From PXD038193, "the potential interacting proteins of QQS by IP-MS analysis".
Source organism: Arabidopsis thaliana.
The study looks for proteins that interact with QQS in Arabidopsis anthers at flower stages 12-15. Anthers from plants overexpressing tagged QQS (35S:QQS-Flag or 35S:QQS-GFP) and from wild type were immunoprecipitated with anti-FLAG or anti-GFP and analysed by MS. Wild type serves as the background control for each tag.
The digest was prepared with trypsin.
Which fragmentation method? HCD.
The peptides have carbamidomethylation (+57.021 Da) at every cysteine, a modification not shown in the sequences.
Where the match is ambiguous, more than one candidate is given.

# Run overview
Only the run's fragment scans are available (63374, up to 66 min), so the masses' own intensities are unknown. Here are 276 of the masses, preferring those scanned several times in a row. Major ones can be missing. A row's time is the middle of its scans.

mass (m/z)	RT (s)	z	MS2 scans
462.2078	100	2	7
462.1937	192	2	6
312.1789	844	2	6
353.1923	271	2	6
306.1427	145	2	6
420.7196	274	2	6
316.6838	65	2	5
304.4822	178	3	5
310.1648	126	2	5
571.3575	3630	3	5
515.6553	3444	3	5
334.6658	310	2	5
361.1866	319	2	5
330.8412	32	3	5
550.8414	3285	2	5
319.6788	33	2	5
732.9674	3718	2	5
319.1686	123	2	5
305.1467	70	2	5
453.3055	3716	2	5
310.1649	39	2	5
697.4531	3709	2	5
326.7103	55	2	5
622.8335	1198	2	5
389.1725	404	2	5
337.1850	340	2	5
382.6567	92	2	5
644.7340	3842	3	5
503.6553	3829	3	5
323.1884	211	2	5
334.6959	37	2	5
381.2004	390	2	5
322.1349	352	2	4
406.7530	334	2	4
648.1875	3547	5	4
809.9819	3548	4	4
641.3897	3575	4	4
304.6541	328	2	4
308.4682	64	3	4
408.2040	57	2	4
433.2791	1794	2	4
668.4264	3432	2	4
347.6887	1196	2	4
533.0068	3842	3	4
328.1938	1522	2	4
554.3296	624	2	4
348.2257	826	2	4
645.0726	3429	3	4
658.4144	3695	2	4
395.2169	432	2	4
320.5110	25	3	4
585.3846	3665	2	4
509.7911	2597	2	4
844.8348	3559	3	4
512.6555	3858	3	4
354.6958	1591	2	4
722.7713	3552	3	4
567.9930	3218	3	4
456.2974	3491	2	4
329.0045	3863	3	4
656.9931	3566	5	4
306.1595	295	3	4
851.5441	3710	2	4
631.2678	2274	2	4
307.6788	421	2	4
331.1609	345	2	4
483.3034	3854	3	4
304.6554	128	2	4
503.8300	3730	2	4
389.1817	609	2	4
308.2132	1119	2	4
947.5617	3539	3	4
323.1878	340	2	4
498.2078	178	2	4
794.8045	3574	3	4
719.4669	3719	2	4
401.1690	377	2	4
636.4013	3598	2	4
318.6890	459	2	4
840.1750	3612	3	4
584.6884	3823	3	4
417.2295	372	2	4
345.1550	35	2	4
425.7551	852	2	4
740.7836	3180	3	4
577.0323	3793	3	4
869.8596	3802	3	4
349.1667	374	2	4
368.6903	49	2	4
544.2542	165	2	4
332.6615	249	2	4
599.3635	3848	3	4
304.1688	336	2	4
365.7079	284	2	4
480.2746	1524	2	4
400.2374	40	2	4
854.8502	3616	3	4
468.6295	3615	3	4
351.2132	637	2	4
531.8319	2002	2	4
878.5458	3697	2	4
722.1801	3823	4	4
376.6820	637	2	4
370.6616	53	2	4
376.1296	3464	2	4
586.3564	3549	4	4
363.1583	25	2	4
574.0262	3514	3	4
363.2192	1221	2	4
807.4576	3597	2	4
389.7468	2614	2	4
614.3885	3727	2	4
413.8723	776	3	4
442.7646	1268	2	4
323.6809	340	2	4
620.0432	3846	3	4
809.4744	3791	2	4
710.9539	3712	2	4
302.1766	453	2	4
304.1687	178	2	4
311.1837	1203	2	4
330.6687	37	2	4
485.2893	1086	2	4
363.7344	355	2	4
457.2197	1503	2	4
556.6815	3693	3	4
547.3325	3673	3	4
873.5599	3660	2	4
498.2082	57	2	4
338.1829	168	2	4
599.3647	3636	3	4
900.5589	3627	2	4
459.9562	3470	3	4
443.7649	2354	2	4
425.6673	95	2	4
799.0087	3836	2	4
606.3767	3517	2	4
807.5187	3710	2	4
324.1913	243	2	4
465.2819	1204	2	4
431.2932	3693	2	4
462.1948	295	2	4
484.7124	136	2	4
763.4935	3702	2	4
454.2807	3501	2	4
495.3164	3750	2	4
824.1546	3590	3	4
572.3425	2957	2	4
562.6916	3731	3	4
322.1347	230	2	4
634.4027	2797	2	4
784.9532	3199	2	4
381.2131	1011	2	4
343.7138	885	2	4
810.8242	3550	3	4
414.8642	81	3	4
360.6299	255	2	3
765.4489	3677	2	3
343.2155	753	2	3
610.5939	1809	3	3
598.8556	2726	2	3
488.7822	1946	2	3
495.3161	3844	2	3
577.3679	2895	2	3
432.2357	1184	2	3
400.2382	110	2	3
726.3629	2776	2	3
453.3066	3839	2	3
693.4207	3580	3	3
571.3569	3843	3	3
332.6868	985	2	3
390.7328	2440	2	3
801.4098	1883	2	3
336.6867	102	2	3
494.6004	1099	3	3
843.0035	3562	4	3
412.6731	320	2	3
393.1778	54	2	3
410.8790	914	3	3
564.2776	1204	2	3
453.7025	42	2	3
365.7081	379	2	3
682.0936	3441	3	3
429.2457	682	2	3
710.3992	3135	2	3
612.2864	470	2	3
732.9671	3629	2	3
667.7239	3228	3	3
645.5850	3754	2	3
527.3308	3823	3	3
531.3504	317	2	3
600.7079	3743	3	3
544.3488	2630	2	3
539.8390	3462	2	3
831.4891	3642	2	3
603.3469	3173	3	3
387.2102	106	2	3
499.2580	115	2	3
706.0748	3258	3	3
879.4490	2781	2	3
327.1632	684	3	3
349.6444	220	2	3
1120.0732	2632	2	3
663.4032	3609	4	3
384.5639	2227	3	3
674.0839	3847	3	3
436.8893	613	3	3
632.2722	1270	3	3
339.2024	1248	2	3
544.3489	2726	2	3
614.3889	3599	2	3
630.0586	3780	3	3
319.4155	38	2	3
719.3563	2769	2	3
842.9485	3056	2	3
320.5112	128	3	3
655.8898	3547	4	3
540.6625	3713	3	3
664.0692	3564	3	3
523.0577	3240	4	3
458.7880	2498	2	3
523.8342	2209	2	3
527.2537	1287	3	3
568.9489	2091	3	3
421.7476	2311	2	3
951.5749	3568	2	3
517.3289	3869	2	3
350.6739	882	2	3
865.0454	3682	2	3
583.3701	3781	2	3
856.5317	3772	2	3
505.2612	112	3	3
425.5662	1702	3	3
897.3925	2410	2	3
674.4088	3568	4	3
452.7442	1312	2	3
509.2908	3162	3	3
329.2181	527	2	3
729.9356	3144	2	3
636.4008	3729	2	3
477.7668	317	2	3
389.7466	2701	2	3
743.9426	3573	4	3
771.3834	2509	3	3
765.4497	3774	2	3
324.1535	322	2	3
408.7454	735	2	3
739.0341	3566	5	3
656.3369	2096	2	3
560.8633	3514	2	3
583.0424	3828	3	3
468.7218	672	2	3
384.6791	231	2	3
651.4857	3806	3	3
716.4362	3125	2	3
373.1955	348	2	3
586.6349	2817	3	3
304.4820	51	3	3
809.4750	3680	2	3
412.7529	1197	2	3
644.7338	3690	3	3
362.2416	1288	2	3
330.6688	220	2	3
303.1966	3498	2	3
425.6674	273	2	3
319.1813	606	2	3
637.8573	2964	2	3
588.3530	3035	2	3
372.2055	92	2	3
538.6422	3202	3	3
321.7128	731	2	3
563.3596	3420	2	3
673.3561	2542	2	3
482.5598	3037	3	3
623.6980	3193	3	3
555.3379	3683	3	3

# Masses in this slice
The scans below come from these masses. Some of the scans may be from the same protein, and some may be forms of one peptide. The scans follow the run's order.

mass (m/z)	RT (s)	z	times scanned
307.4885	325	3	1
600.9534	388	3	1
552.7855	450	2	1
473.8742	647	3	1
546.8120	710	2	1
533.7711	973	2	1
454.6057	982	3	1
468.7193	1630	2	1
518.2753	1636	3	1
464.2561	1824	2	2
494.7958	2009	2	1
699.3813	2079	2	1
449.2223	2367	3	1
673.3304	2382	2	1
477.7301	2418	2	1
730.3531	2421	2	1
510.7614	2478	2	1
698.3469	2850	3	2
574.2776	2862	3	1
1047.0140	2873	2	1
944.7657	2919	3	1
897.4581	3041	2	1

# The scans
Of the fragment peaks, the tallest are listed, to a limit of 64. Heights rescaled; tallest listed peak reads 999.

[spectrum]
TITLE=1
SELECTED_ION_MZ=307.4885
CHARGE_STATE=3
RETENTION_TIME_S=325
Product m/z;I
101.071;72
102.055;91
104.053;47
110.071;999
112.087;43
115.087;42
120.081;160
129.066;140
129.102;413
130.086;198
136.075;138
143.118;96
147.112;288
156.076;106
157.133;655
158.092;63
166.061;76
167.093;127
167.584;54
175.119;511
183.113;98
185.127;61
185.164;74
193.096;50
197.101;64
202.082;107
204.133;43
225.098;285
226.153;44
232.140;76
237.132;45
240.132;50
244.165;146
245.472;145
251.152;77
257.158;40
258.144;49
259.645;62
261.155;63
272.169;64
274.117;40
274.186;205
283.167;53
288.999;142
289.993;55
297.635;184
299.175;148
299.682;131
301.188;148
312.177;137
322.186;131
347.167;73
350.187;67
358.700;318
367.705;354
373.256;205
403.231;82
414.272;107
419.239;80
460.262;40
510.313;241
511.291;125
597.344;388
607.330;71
Assignments: 175.119 = y1 +R | 312.177 = y2 +H | 510.313 = y4 +VV | 597.344 = y5 +S | 299.175 = y5^2 | 158.092 = y1-17 | 110.071 = immonium H | 112.087 = immonium R-17 | 136.075 = immonium Y
Proposed peptide: YCSVVHR - 40%
Source protein: At5g22850 (Q66GQ8), if the peptide is right

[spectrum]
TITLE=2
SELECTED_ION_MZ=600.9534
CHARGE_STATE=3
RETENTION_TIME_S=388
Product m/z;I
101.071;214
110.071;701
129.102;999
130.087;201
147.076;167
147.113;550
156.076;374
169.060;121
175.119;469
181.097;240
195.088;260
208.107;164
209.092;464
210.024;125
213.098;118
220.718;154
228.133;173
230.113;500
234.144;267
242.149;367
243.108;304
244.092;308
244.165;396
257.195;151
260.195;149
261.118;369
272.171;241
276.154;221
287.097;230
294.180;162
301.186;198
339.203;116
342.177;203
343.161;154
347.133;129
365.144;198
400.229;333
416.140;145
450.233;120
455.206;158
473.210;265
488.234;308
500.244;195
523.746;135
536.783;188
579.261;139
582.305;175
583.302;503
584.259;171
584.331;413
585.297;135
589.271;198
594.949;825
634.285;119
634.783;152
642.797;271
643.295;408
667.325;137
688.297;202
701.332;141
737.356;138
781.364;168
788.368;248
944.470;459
Assignments: 147.113 = y1 +K | 234.144 = y2 +S | 667.325 = y7 | 781.364 = y8 +N | 523.746 = y10^2 +HQ | 701.332 = y13^2 +VQQ | 788.368 = y15^2 +SS | 129.102 = y1-18 | 130.087 = y1-17 | 579.261 = y11-17^2 | 642.797 = y12-18^2 | 643.295 = y12-17^2 | 208.107 = b2-18 | 209.092 = b2-17 | 737.356 = b7-18 | 101.071 = a1 | 594.949 = prec-18^3 | 110.071 = immonium H
Proposed peptide: QPSSVQQHQNSTSSASK - 90%
Source protein: Armadillo repeat only 2 (ARO2, Q9FKW5)

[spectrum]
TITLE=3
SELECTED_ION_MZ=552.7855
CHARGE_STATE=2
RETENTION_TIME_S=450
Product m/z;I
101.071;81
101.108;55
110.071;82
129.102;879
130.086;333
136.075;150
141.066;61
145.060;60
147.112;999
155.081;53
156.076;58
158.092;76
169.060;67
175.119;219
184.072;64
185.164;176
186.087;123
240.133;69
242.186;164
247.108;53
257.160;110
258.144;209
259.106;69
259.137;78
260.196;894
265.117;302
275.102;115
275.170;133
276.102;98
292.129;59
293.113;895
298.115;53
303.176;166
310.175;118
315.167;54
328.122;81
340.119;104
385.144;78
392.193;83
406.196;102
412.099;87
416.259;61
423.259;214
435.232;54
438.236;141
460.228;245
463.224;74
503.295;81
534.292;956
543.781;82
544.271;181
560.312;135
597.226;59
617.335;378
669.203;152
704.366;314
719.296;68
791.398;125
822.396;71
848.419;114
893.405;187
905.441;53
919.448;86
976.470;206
Assignments: 175.119 = y1 +R | 822.396 = y8 | 919.448 = y9 +P | 460.228 = y9^2 | 976.470 = y10 +G | 158.092 = y1-17 | 101.108 = a1 | 543.781 = prec-18^2 | 544.271 = prec-17^2
Proposed peptide: KGPGSSEISSR - 90%
Source protein: Vacuolar fusion protein CCZ1 homolog A (CCZ1A, F4I2S4)

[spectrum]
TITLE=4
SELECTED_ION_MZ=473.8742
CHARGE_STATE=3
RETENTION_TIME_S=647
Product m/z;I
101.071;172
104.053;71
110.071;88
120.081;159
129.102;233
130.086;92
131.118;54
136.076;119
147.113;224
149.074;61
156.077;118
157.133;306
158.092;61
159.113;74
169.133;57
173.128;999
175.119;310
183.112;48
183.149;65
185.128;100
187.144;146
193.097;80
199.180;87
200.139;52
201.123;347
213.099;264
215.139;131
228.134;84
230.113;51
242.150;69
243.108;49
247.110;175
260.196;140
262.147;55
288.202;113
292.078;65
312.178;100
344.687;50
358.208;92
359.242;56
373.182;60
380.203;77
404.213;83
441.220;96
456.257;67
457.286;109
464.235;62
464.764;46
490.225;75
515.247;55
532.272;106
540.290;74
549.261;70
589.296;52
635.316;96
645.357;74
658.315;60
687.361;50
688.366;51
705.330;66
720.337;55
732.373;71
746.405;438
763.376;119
Assignments: 175.119 = y1 +R | 312.178 = y2 +H | 441.220 = y3 +E | 540.290 = y4 +V | 687.361 = y5 +F | 158.092 = y1-17 | 101.071 = immonium Q | 110.071 = immonium H | 120.081 = immonium F
Proposed peptide: NDQQCSFVEHR - 90%
Source protein: AP-4 complex subunit sigma (At2g19790, O82201)
Likely co-fragmented peptide: TVTIQAADK/2 at m/z 473.76, with 147.113 = y1 | 201.123 = b2 | 404.213 = y4 | 532.272 = y5 | 645.357 = y6 | 746.405 = y7

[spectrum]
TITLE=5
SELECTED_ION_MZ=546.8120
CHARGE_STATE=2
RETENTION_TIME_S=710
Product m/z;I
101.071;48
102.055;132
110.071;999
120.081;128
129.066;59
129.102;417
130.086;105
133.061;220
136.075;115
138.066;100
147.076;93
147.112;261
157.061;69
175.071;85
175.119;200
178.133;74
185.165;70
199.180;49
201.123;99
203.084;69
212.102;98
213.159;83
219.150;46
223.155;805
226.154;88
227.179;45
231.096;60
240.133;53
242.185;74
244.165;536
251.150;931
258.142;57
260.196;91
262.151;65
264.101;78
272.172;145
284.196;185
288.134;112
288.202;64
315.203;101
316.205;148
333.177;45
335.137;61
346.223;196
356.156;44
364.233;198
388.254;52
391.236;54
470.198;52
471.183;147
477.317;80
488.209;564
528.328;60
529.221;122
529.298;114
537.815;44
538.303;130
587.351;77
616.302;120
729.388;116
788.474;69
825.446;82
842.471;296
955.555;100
Assignments: 133.061 = y1 +N | 488.209 = y5 | 616.302 = y6 +K | 729.388 = y7 +L | 842.471 = y8 +I | 955.555 = y9 +L | 251.150 = b2 +HL | 364.233 = b3 +I | 477.317 = b4 +L | 470.198 = y5-18 | 471.183 = y5-17 | 825.446 = y8-17 | 346.223 = b3-18 | 223.155 = a2 | 538.303 = prec-17^2 | 212.102 = int. PN | 226.154 = int. KP | 242.185 = int. LK | 356.156 = int. PNGS | 110.071 = immonium H
Proposed peptide: HLILKPNGSN - 99%
Source protein: Vegetative storage protein 2 (VSP2, O82122)

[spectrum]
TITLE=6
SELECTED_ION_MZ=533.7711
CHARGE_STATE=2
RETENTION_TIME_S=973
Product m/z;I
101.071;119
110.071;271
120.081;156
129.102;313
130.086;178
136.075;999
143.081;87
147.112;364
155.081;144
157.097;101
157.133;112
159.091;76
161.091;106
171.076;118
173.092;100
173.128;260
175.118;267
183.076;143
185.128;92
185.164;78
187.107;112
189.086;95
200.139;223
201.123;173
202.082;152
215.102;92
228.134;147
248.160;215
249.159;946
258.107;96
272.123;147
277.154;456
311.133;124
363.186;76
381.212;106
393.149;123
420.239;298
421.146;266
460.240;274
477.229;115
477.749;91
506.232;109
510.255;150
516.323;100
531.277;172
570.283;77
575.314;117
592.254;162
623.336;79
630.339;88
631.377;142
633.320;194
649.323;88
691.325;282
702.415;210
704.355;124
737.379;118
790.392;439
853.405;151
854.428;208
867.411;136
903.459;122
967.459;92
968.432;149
Assignments: 147.112 = y1 +K | 248.160 = y2 +T | 363.186 = y3 +D | 477.229 = y4 +N | 592.254 = y5 +D | 691.325 = y6 +V | 790.392 = y7 +V | 277.154 = b2 +YL | 704.355 = b6 | 129.102 = y1-18 | 130.086 = y1-17 | 249.159 = a2 | 136.075 = immonium Y
Proposed peptide: YLVVDNDTK - 90%
Source protein: Vacuolar fusion protein CCZ1 homolog A (CCZ1A, F4I2S4)

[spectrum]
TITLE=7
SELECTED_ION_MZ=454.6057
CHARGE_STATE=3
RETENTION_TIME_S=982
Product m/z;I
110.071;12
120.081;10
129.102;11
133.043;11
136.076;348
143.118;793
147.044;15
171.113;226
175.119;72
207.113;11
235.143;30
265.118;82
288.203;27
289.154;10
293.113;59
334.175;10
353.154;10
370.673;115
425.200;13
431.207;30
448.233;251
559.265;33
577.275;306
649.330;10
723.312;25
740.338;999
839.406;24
Assignments: 175.119 = y1 +R | 288.203 = y2 +L | 110.071 = immonium H
Proposed peptide: HLILKPNGSNLR - 60%
Source protein: Vegetative storage protein 2 (VSP2, O82122), if the peptide is right

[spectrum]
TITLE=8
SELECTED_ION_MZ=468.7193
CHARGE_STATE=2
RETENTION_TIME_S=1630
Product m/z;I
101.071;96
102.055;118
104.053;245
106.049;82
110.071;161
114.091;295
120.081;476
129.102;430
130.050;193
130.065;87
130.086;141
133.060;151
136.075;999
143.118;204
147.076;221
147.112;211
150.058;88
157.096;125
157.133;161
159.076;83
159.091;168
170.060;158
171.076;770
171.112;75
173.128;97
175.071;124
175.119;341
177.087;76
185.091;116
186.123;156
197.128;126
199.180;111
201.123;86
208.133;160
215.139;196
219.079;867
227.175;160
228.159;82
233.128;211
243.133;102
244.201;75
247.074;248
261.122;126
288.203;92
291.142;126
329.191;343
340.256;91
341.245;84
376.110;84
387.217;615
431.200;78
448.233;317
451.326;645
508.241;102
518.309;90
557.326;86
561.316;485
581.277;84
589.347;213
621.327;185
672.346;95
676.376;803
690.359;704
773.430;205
Assignments: 175.119 = y1 +R | 288.203 = y2 +I | 448.233 = y3 +C | 561.316 = y4 +I | 690.359 = y5 +E | 247.074 = b2 +DM | 672.346 = y5-18 | 219.079 = a2 | 102.055 = immonium E | 104.053 = immonium M
Proposed peptide: DMEICIR - 99%
Source protein: Vacuolar fusion protein CCZ1 homolog A (CCZ1A, F4I2S4) (or a close relative)

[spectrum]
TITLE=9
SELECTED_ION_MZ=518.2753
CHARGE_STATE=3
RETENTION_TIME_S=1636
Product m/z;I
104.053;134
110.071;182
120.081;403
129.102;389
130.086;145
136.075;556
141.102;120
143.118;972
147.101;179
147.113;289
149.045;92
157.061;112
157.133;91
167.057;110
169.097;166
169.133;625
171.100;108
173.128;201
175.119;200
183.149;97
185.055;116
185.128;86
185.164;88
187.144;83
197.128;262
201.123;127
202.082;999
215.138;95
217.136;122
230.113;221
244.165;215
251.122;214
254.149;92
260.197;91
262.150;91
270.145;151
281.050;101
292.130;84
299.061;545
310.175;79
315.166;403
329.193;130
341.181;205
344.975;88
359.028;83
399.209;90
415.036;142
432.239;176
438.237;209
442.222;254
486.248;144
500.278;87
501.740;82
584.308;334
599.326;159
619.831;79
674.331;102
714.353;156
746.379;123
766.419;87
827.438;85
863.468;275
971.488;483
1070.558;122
Assignments: 175.119 = y1 +R | 262.150 = y2 +S | 399.209 = y3 +H | 599.326 = y5 +SL | 714.353 = y6 +D | 827.438 = y7 +I | 971.488 = y9 +GS | 486.248 = y9^2 | 1070.558 = y10 +V | 584.308 = y11^2 +P | 619.831 = y12^2 +A | 202.082 = b2 +SN | 315.166 = b3 +L | 185.055 = b2-17 | 254.149 = int. PVG | 341.181 = int. PVGS | 110.071 = immonium H
Proposed peptide: SNLAPVGSIDSLHSR - 99%
Source protein: Vacuolar fusion protein CCZ1 homolog A (CCZ1A, F4I2S4)

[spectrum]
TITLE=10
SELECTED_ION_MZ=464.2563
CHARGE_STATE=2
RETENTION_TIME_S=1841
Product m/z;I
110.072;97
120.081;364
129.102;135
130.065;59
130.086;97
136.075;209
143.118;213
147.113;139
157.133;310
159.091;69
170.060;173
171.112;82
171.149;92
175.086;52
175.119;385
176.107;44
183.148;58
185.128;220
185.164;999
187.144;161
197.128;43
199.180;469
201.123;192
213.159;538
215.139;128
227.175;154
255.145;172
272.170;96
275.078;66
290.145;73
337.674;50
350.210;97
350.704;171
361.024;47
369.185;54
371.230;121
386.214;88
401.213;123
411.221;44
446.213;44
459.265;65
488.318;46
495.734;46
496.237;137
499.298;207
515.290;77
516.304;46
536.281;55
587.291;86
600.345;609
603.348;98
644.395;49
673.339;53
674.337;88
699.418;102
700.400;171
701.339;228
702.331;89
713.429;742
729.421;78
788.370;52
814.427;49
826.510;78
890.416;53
Assignments: 175.119 = y1 +R | 401.213 = y3 +PE | 587.291 = y4 +W | 701.339 = y5 +N | 814.427 = y6 +L | 227.175 = b2 +LL | 199.180 = a2 | 159.091 = immonium W
Proposed peptide: LLNWPER - 98%
Source protein: Nuclear pore complex protein NUP85 (NUP85, Q8RXH2)

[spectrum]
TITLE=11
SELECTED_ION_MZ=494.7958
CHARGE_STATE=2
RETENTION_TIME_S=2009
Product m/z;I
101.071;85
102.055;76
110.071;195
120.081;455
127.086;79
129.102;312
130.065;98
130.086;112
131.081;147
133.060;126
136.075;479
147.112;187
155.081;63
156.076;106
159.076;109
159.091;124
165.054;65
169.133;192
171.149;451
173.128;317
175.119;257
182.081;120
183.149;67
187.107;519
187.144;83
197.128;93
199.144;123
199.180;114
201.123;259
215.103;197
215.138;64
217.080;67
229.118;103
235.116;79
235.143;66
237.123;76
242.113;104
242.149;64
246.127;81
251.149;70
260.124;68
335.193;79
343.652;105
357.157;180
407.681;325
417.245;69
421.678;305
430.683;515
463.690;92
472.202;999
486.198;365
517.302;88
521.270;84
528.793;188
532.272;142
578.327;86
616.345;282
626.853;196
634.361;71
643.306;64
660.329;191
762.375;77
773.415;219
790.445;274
Assignments: 147.112 = y1 +K | 335.193 = y3 +ST | 521.270 = y4 +W | 634.361 = y5 +L | 790.445 = y7 +GV | 199.144 = b2 +VV | 129.102 = y1-18 | 130.086 = y1-17 | 616.345 = y5-18 | 773.415 = y7-17 | 171.149 = a2 | 159.091 = immonium W
Proposed peptide: VVGVLWSTK - 98%
Source protein: glucan endo-1,3-beta-D-glucosidase (At5g15870, Q9LFT3)

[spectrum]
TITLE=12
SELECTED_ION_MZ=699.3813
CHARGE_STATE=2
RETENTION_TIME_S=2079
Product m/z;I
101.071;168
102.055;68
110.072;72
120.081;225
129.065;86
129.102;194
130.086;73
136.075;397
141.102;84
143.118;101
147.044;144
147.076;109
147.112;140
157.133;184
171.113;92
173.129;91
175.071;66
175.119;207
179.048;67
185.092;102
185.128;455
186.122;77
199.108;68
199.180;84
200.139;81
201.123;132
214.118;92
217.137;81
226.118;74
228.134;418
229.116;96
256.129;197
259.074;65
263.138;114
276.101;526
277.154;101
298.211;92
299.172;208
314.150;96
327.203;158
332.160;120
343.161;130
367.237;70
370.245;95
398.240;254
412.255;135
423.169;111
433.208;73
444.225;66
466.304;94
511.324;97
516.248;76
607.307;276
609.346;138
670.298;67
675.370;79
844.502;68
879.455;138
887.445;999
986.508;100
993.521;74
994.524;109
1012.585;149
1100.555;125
Assignments: 147.112 = y1 +K | 675.370 = y6 | 887.445 = y8 +PD | 444.225 = y8^2 | 986.508 = y9 +V | 1100.555 = y10 +N | 185.128 = b2 +IA | 298.211 = b3 +L | 412.255 = b4 +N | 511.324 = b5 +V | 129.102 = y1-18 | 130.086 = y1-17 | 200.139 = y2-18 | 201.123 = y2-17 | 157.133 = a2 | 299.172 = int. ALN | 327.203 = int. LNV | 398.240 = int. ALNV | 101.071 = immonium Q | 102.055 = immonium E
Proposed peptide: IALNVPDSEQLAK - 90%
Source protein: Armadillo repeat only 2 (ARO2, Q9FKW5)

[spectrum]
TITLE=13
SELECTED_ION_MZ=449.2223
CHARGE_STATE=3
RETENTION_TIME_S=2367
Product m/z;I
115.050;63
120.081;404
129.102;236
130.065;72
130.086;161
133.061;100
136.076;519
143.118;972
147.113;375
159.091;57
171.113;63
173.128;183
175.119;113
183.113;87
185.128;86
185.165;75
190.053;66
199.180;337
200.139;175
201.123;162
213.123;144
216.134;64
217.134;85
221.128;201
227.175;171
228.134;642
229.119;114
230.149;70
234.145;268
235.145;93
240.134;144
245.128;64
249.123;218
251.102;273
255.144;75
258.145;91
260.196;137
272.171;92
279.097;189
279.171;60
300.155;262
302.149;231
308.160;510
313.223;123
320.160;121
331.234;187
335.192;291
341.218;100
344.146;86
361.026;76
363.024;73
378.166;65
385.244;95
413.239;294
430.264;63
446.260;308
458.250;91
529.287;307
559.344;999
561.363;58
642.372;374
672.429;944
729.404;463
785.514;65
Assignments: 147.113 = y1 +K | 234.145 = y2 +S | 335.192 = y3 +T | 561.363 = y5 +LI | 279.097 = b2 +DY | 378.166 = b3 +V | 129.102 = y1-18 | 130.086 = y1-17 | 216.134 = y2-18 | 430.264 = y4-18 | 251.102 = a2 | 136.076 = immonium Y
Proposed peptide: DYVEDYLITSK - 99%
Source protein: Vegetative storage protein 2 (VSP2, O82122)

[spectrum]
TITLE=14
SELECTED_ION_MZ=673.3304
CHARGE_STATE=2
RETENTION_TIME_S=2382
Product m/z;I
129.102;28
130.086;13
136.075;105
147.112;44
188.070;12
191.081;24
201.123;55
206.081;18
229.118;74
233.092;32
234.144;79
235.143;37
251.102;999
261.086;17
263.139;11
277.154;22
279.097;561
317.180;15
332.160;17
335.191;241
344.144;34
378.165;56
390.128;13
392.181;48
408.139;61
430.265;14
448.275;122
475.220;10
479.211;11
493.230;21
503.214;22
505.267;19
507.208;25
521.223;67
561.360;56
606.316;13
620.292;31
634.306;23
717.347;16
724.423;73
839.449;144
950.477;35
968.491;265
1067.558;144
The same neutral mass as scan 13, in a different charge state and at about the same time. Shared peaks include scan 13's b2, b3, y1, y2, y3 and y5.
Assignments: 147.112 = y1 +K | 234.144 = y2 +S | 335.191 = y3 +T | 448.275 = y4 +I | 561.360 = y5 +L | 724.423 = y6 +Y | 839.449 = y7 +D | 968.491 = y8 +E | 1067.558 = y9 +V | 279.097 = b2 +DY | 378.165 = b3 +V | 507.208 = b4 +E | 129.102 = y1-18 | 130.086 = y1-17 | 317.180 = y3-18 | 430.265 = y4-18 | 950.477 = y8-18 | 261.086 = b2-18 | 251.102 = a2 | 479.211 = a4 | 201.123 = int. VE-28 | 229.118 = int. VE | 235.143 = int. YV-28 | 263.139 = int. YV | 277.154 = int. YL | 344.144 = int. VED | 390.128 = int. EDY-18 | 392.181 = int. YVE | 408.139 = int. EDY | 505.267 = int. DYLI | 521.223 = int. EDYL | 136.075 = immonium Y
Proposed peptide: DYVEDYLITSK - 99%
Source protein: Vegetative storage protein 2 (VSP2, O82122)

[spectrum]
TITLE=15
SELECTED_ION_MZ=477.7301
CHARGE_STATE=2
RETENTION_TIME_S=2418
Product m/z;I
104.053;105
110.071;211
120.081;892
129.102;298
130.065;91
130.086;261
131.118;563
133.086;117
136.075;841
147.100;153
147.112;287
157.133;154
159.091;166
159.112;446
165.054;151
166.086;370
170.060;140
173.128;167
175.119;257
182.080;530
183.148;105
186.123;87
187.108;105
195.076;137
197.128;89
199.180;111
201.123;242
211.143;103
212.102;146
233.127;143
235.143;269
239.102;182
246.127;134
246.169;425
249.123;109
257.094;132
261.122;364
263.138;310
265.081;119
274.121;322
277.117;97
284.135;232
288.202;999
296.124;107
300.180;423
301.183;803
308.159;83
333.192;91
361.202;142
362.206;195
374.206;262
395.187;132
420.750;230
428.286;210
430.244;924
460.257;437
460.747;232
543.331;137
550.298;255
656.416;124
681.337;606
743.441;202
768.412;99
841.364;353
Assignments: 175.119 = y1 +R | 288.202 = y2 +L | 550.298 = y4 +FD | 681.337 = y5 +M | 841.364 = y6 +C | 274.121 = b2 +LC | 246.127 = a2 | 104.053 = immonium M | 120.081 = immonium F
Proposed peptide: LCMFDLR - 98%
Source protein: Vacuolar fusion protein CCZ1 homolog A (CCZ1A, F4I2S4)

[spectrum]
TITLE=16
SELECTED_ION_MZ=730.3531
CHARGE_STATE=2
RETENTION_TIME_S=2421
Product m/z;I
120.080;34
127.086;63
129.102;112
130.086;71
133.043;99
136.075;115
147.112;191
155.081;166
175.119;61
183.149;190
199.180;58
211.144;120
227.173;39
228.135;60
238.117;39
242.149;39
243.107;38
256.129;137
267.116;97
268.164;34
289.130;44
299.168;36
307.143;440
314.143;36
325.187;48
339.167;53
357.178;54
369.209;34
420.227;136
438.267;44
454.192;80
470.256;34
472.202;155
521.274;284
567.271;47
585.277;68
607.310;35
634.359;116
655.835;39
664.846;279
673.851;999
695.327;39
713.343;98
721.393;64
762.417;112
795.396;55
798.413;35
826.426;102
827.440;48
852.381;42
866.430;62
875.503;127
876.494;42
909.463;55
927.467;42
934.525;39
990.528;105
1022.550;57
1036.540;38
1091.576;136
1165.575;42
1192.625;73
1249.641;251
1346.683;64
Assignments: 175.119 = y1 +R | 607.310 = y5 | 795.396 = y7 +ST | 866.430 = y8 +A | 1036.540 = y10 +GL | 1165.575 = y11 +E | 267.116 = a2 | 120.080 = immonium F | 136.075 = immonium Y
Proposed peptide: MYEGLASTVAFDR - 90%
Source protein: Uncharacterized protein At2g18900 (At2g18900, O64620)
Likely co-fragmented peptide: IPGTTDLQITLCK/2 at m/z 730.40, with 147.112 = y1 | 211.144 = b2 | 268.164 = b3 | 307.143 = y2 | 369.209 = b4 | 420.227 = y3 | 470.256 = b5 | 521.274 = y4 | 634.359 = y5 | 762.417 = y6 | 826.426 = b8 | 990.528 = y8 | 1091.576 = y9 | 1249.641 = y11 | 1346.683 = y12

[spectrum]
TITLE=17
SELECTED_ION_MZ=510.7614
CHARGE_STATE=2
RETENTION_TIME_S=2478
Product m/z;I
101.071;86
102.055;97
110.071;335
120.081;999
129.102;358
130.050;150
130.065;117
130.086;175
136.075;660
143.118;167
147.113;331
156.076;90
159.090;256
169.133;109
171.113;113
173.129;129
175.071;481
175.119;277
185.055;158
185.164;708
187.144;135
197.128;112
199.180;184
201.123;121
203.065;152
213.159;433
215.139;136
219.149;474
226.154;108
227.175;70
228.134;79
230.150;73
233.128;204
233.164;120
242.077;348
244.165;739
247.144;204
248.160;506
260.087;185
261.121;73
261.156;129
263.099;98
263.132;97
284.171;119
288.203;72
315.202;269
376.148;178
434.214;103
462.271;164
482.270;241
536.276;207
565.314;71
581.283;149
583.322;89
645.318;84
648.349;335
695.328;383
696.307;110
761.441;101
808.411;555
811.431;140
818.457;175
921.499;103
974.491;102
Assignments: 147.113 = y1 +K | 244.165 = y2 +P | 315.202 = y3 +A | 462.271 = y4 +F | 648.349 = y5 +W | 761.441 = y6 +L | 818.457 = y7 +G | 203.065 = b2 +DS | 260.087 = b3 +G | 129.102 = y1-18 | 130.086 = y1-17 | 226.154 = y2-18 | 185.055 = b2-18 | 242.077 = b3-18 | 175.071 = a2 | 120.081 = immonium F | 159.090 = immonium W
Proposed peptide: DSGLWFAPK - 99%
Source protein: glucan endo-1,3-beta-D-glucosidase (At5g15870, Q9LFT3)
Likely co-fragmented peptide: VLLNFMQR/2 at m/z 510.79, with 175.119 = y1 | 213.159 = b2 | 434.214 = y3 | 581.283 = y4 | 695.328 = y5 | 808.411 = y6 | 921.499 = y7

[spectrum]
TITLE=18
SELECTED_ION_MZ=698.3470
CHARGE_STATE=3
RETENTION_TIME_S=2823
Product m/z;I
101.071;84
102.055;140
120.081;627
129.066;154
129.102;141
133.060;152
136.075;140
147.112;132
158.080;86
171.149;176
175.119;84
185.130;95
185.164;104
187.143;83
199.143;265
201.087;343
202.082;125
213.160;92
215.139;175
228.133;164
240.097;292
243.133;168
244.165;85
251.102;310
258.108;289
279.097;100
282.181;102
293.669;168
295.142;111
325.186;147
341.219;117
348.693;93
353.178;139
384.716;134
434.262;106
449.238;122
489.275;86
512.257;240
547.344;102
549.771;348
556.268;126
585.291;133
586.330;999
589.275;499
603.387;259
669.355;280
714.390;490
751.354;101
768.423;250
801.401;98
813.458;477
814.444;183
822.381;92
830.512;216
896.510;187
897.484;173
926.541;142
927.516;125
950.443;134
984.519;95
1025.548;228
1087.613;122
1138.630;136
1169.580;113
Assignments: 147.112 = y1 +K | 589.275 = y5 | 295.142 = y5^2 | 814.444 = b8 | 927.516 = b9 +I | 129.102 = y1-18 | 102.055 = immonium E | 120.081 = immonium F
Proposed peptide: LGVETSNIIDFDTVPANCK - 45%
Source protein: Vegetative storage protein 2 (VSP2, O82122), if the peptide is right

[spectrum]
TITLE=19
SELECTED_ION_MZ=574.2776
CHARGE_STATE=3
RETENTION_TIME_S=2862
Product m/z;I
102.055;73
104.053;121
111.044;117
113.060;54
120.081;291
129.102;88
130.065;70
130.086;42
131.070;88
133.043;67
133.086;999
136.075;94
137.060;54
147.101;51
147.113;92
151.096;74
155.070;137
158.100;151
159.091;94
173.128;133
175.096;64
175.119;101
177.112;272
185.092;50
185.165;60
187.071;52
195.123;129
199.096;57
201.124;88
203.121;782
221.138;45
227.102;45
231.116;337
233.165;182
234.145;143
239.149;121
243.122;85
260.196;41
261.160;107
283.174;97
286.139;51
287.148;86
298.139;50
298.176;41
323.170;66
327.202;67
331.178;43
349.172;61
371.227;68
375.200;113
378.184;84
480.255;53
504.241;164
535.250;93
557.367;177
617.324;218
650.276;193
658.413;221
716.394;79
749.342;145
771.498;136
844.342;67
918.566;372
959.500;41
Assignments: 175.119 = y1 +R | 375.200 = y3 +AE | 504.241 = y4 +E | 617.324 = y5 +I | 716.394 = y6 +V | 261.160 = b2 +LF | 233.165 = a2 | 102.055 = immonium E | 120.081 = immonium F | 133.043 = immonium C(cam)
Proposed peptide: LFSPEAACEVIEAER - 90%
Source protein: Vacuolar fusion protein CCZ1 homolog A (CCZ1A, F4I2S4) (or a close relative)
Likely co-fragmented peptide: SPSWTTDSLVDWDSK/3 at m/z 575.27, with 147.113 = y1 | 185.092 = b2 | 234.145 = y2 | 349.172 = y3 | 535.250 = y4 | 650.276 = y5 | 749.342 = y6

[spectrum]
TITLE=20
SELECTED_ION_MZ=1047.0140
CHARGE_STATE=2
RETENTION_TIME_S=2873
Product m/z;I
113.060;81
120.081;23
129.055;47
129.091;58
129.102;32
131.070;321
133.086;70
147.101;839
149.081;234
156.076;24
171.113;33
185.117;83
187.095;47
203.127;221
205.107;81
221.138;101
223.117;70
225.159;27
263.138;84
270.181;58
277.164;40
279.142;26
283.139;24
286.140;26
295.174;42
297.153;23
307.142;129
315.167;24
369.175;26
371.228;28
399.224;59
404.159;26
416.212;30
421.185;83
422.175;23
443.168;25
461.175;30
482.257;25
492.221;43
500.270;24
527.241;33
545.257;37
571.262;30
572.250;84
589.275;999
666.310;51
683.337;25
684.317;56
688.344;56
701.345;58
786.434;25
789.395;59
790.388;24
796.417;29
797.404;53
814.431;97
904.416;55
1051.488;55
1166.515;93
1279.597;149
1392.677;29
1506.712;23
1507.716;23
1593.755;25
Assignments: 307.142 = y2 +CK | 421.185 = y3 +N | 492.221 = y4 +A | 589.275 = y5 +P | 688.344 = y6 +V | 789.395 = y7 +T | 904.416 = y8 +D | 1051.488 = y9 +F | 1166.515 = y10 +D | 1279.597 = y11 +I | 1392.677 = y12 +I | 1506.712 = y13 +N | 1593.755 = y14 +S | 171.113 = b2 +LG | 270.181 = b3 +V | 399.224 = b4 +E | 500.270 = b5 +T | 701.345 = b7 +SN | 814.431 = b8 +I | 129.102 = y1-18 | 404.159 = y3-17 | 572.250 = y5-17 | 482.257 = b5-18 | 683.337 = b7-18 | 684.317 = b7-17 | 796.417 = b8-18 | 797.404 = b8-17 | 371.228 = a4 | 786.434 = a8 | 283.139 = int. PAN | 286.140 = int. GVE | 297.153 = int. SNI-18 | 315.167 = int. SNI | 416.212 = int. TSNI | 443.168 = int. PANC | 120.081 = immonium F | 1507.716 = y13 iso1
Proposed peptide: LGVETSNIIDFDTVPANCK - 99%
Source protein: Vegetative storage protein 2 (VSP2, O82122)

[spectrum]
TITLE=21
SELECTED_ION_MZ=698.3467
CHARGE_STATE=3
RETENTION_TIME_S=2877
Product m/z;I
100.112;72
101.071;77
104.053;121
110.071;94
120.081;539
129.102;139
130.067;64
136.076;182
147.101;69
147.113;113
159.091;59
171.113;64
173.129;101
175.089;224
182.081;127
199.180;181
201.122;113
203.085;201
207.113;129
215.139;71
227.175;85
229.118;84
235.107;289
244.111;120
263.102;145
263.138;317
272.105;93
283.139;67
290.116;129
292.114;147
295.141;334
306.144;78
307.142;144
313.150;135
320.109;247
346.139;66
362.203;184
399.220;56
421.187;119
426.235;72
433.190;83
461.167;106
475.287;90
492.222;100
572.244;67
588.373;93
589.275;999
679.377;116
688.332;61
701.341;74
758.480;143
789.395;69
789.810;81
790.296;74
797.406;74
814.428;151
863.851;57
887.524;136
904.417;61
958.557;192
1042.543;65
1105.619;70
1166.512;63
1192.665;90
The same neutral mass as scan 20, at another charge and at about the same time. Shared peaks include that scan's b8, y2, y3, y4, y5, y7, y8 and y10.
Assignments: 147.113 = y1 +K | 307.142 = y2 +C | 421.187 = y3 +N | 492.222 = y4 +A | 589.275 = y5 +P | 295.141 = y5^2 | 789.395 = y7 +TV | 904.417 = y8 +D | 1166.512 = y10 +DF | 171.113 = b2 +LG | 399.220 = b4 +VE | 701.341 = b7 +TSN | 814.428 = b8 +I | 1042.543 = b10 +ID | 129.102 = y1-18 | 290.116 = y2-17 | 572.244 = y5-17 | 797.406 = b8-17 | 283.139 = int. PAN | 120.081 = immonium F
Proposed peptide: LGVETSNIIDFDTVPANCK - 99%
Source protein: Vegetative storage protein 2 (VSP2, O82122)

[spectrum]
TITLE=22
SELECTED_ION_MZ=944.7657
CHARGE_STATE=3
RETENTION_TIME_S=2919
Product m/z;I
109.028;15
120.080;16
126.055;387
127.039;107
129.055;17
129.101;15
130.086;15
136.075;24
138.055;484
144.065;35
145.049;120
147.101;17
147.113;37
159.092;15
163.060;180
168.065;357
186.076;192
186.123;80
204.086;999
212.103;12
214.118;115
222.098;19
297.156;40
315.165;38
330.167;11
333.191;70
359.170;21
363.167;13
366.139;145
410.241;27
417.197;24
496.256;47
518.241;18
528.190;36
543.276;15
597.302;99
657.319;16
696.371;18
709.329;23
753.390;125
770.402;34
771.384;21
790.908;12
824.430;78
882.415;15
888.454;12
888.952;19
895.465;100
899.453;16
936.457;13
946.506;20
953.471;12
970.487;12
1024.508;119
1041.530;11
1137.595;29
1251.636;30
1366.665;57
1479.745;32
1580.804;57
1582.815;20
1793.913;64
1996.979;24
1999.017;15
Assignments: 147.113 = y1 +K | 333.191 = y2 +W | 496.256 = y3 +Y | 597.302 = y4 +T | 696.371 = y5 +V | 753.390 = y6 +G | 824.430 = y7 +A | 895.465 = y8 +A | 1024.508 = y9 +E | 1137.595 = y10 +L | 1251.636 = y11 +N | 1366.665 = y12 +D | 1479.745 = y13 +L | 1580.804 = y14 +T | 790.908 = y14^2 | 214.118 = b2 +NV | 315.165 = b3 +T | 543.276 = b5 +LD | 657.319 = b6 +N | 770.402 = b7 +L | 899.453 = b8 +E | 970.487 = b9 +A | 1041.530 = b10 +A | 129.101 = y1-18 | 130.086 = y1-17 | 297.156 = b3-18 | 410.241 = b4-18 | 882.415 = b8-17 | 186.123 = a2 | 138.055 = oxonium HexNAc fragment | 144.065 = oxonium HexNAc fragment | 168.065 = oxonium HexNAc-2H2O | 186.076 = oxonium HexNAc-H2O | 204.086 = oxonium HexNAc | 366.139 = oxonium HexHexNAc | 528.190 = oxonium Hex2HexNAc | 1793.913 = Y0 | 1996.979 = Y1 | 330.167 = int. TLD | 136.075 = immonium Y | 159.092 = immonium W
Proposed peptide: NVTLDNLEAAGVTYWK, glycosylated (about 1038 Da of glycan, composition uncertain) - 90%
Source protein: Vegetative storage protein 2 (VSP2, O82122)

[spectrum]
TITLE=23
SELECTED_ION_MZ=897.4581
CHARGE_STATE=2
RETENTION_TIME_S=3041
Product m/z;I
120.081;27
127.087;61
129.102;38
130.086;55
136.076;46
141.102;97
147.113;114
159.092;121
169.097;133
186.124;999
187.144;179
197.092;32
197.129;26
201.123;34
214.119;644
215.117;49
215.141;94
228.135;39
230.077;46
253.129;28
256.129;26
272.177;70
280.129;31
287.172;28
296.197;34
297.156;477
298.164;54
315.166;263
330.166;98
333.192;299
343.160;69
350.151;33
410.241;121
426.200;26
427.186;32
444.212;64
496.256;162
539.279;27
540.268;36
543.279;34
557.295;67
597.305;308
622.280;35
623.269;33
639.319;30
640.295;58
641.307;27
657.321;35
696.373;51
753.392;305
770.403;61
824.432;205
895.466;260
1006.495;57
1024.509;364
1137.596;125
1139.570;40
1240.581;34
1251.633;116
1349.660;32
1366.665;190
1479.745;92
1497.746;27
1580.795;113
Assignments: 147.113 = y1 +K | 333.192 = y2 +W | 496.256 = y3 +Y | 597.305 = y4 +T | 696.373 = y5 +V | 753.392 = y6 +G | 824.432 = y7 +A | 895.466 = y8 +A | 1024.509 = y9 +E | 1137.596 = y10 +L | 1251.633 = y11 +N | 1366.665 = y12 +D | 1479.745 = y13 +L | 1580.795 = y14 +T | 214.119 = b2 +NV | 315.166 = b3 +T | 543.279 = b5 +LD | 657.321 = b6 +N | 770.403 = b7 +L | 129.102 = y1-18 | 130.086 = y1-17 | 1006.495 = y9-18 | 197.092 = b2-17 | 297.156 = b3-18 | 410.241 = b4-18 | 640.295 = b6-17 | 186.124 = a2 | 287.172 = a3 | 187.144 = int. TL-28 | 197.129 = int. TL-18 | 201.123 = int. VT | 215.141 = int. TL | 228.135 = int. NL | 230.077 = int. DN | 330.166 = int. TLD | 343.160 = int. LDN | 350.151 = int. YW | 444.212 = int. TLDN | 136.076 = immonium Y | 159.092 = immonium W
Proposed peptide: NVTLDNLEAAGVTYWK - 99%
Source protein: Vegetative storage protein 2 (VSP2, O82122)

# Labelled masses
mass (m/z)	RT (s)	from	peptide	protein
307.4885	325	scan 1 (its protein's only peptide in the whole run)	YCSVVHR (only a guess)	At5g22850 (Q66GQ8), if the peptide is right (rests on one peptide)
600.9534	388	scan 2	QPSSVQQHQNSTSSASK	ARO2
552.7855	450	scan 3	KGPGSSEISSR	CCZ1A
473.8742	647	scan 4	NDQQCSFVEHR	At2g19790
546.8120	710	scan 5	HLILKPNGSN	VSP2
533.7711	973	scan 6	YLVVDNDTK	CCZ1A
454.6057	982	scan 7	HLILKPNGSNLR (uncertain)	VSP2, if the peptide is right
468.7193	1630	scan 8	DMEICIR	CCZ1A (or a close relative)
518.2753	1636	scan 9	SNLAPVGSIDSLHSR	CCZ1A
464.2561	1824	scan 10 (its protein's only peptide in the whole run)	LLNWPER	NUP85 (rests on one peptide)
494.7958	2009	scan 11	VVGVLWSTK	glucan endo-1,3-beta-D-glucosidase (Q9LFT3)
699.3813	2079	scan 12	IALNVPDSEQLAK	ARO2
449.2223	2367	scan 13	DYVEDYLITSK	VSP2
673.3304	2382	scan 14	DYVEDYLITSK	VSP2
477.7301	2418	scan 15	LCMFDLR	CCZ1A
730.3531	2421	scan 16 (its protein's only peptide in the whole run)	MYEGLASTVAFDR	Uncharacterized protein At2g18900 (O64620) (rests on one peptide)
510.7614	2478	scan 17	DSGLWFAPK	glucan endo-1,3-beta-D-glucosidase (Q9LFT3)
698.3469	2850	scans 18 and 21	LGVETSNIIDFDTVPANCK	VSP2
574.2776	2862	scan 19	LFSPEAACEVIEAER	CCZ1A (or a close relative)
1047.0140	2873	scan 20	LGVETSNIIDFDTVPANCK	VSP2
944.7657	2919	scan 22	NVTLDNLEAAGVTYWK, glycosylated (about 1038 Da of glycan, composition uncertain)	VSP2
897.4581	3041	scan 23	NVTLDNLEAAGVTYWK	VSP2

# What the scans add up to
- Scans 2 and 12: 2 peptides of Armadillo repeat only 2 (ARO2, Q9FKW5). These scans cover residues 376-392 and 592-604 of its 651 residues.
- Scans 3, 6, 8, 9, 15 and 19: 6 peptides of Vacuolar fusion protein CCZ1 homolog A (CCZ1A, F4I2S4). These scans cover residues 13-19, 60-74, 264-289, 410-418 and 459-465 of its 515 residues. 2 of the peptides could also come from a close relative.
- Scans 5, 13, 14, 20, 21, 22 and 23: 4 peptides of Vegetative storage protein 2 (VSP2, O82122). These scans cover residues 57-86 and 188-213 of its 265 residues. Scans 7 and 18 may belong here too.
- Scans 11 and 17: 2 peptides of glucan endo-1,3-beta-D-glucosidase (At5g15870, Q9LFT3). These scans cover residues 604-612 and 614-622 of its 745 residues.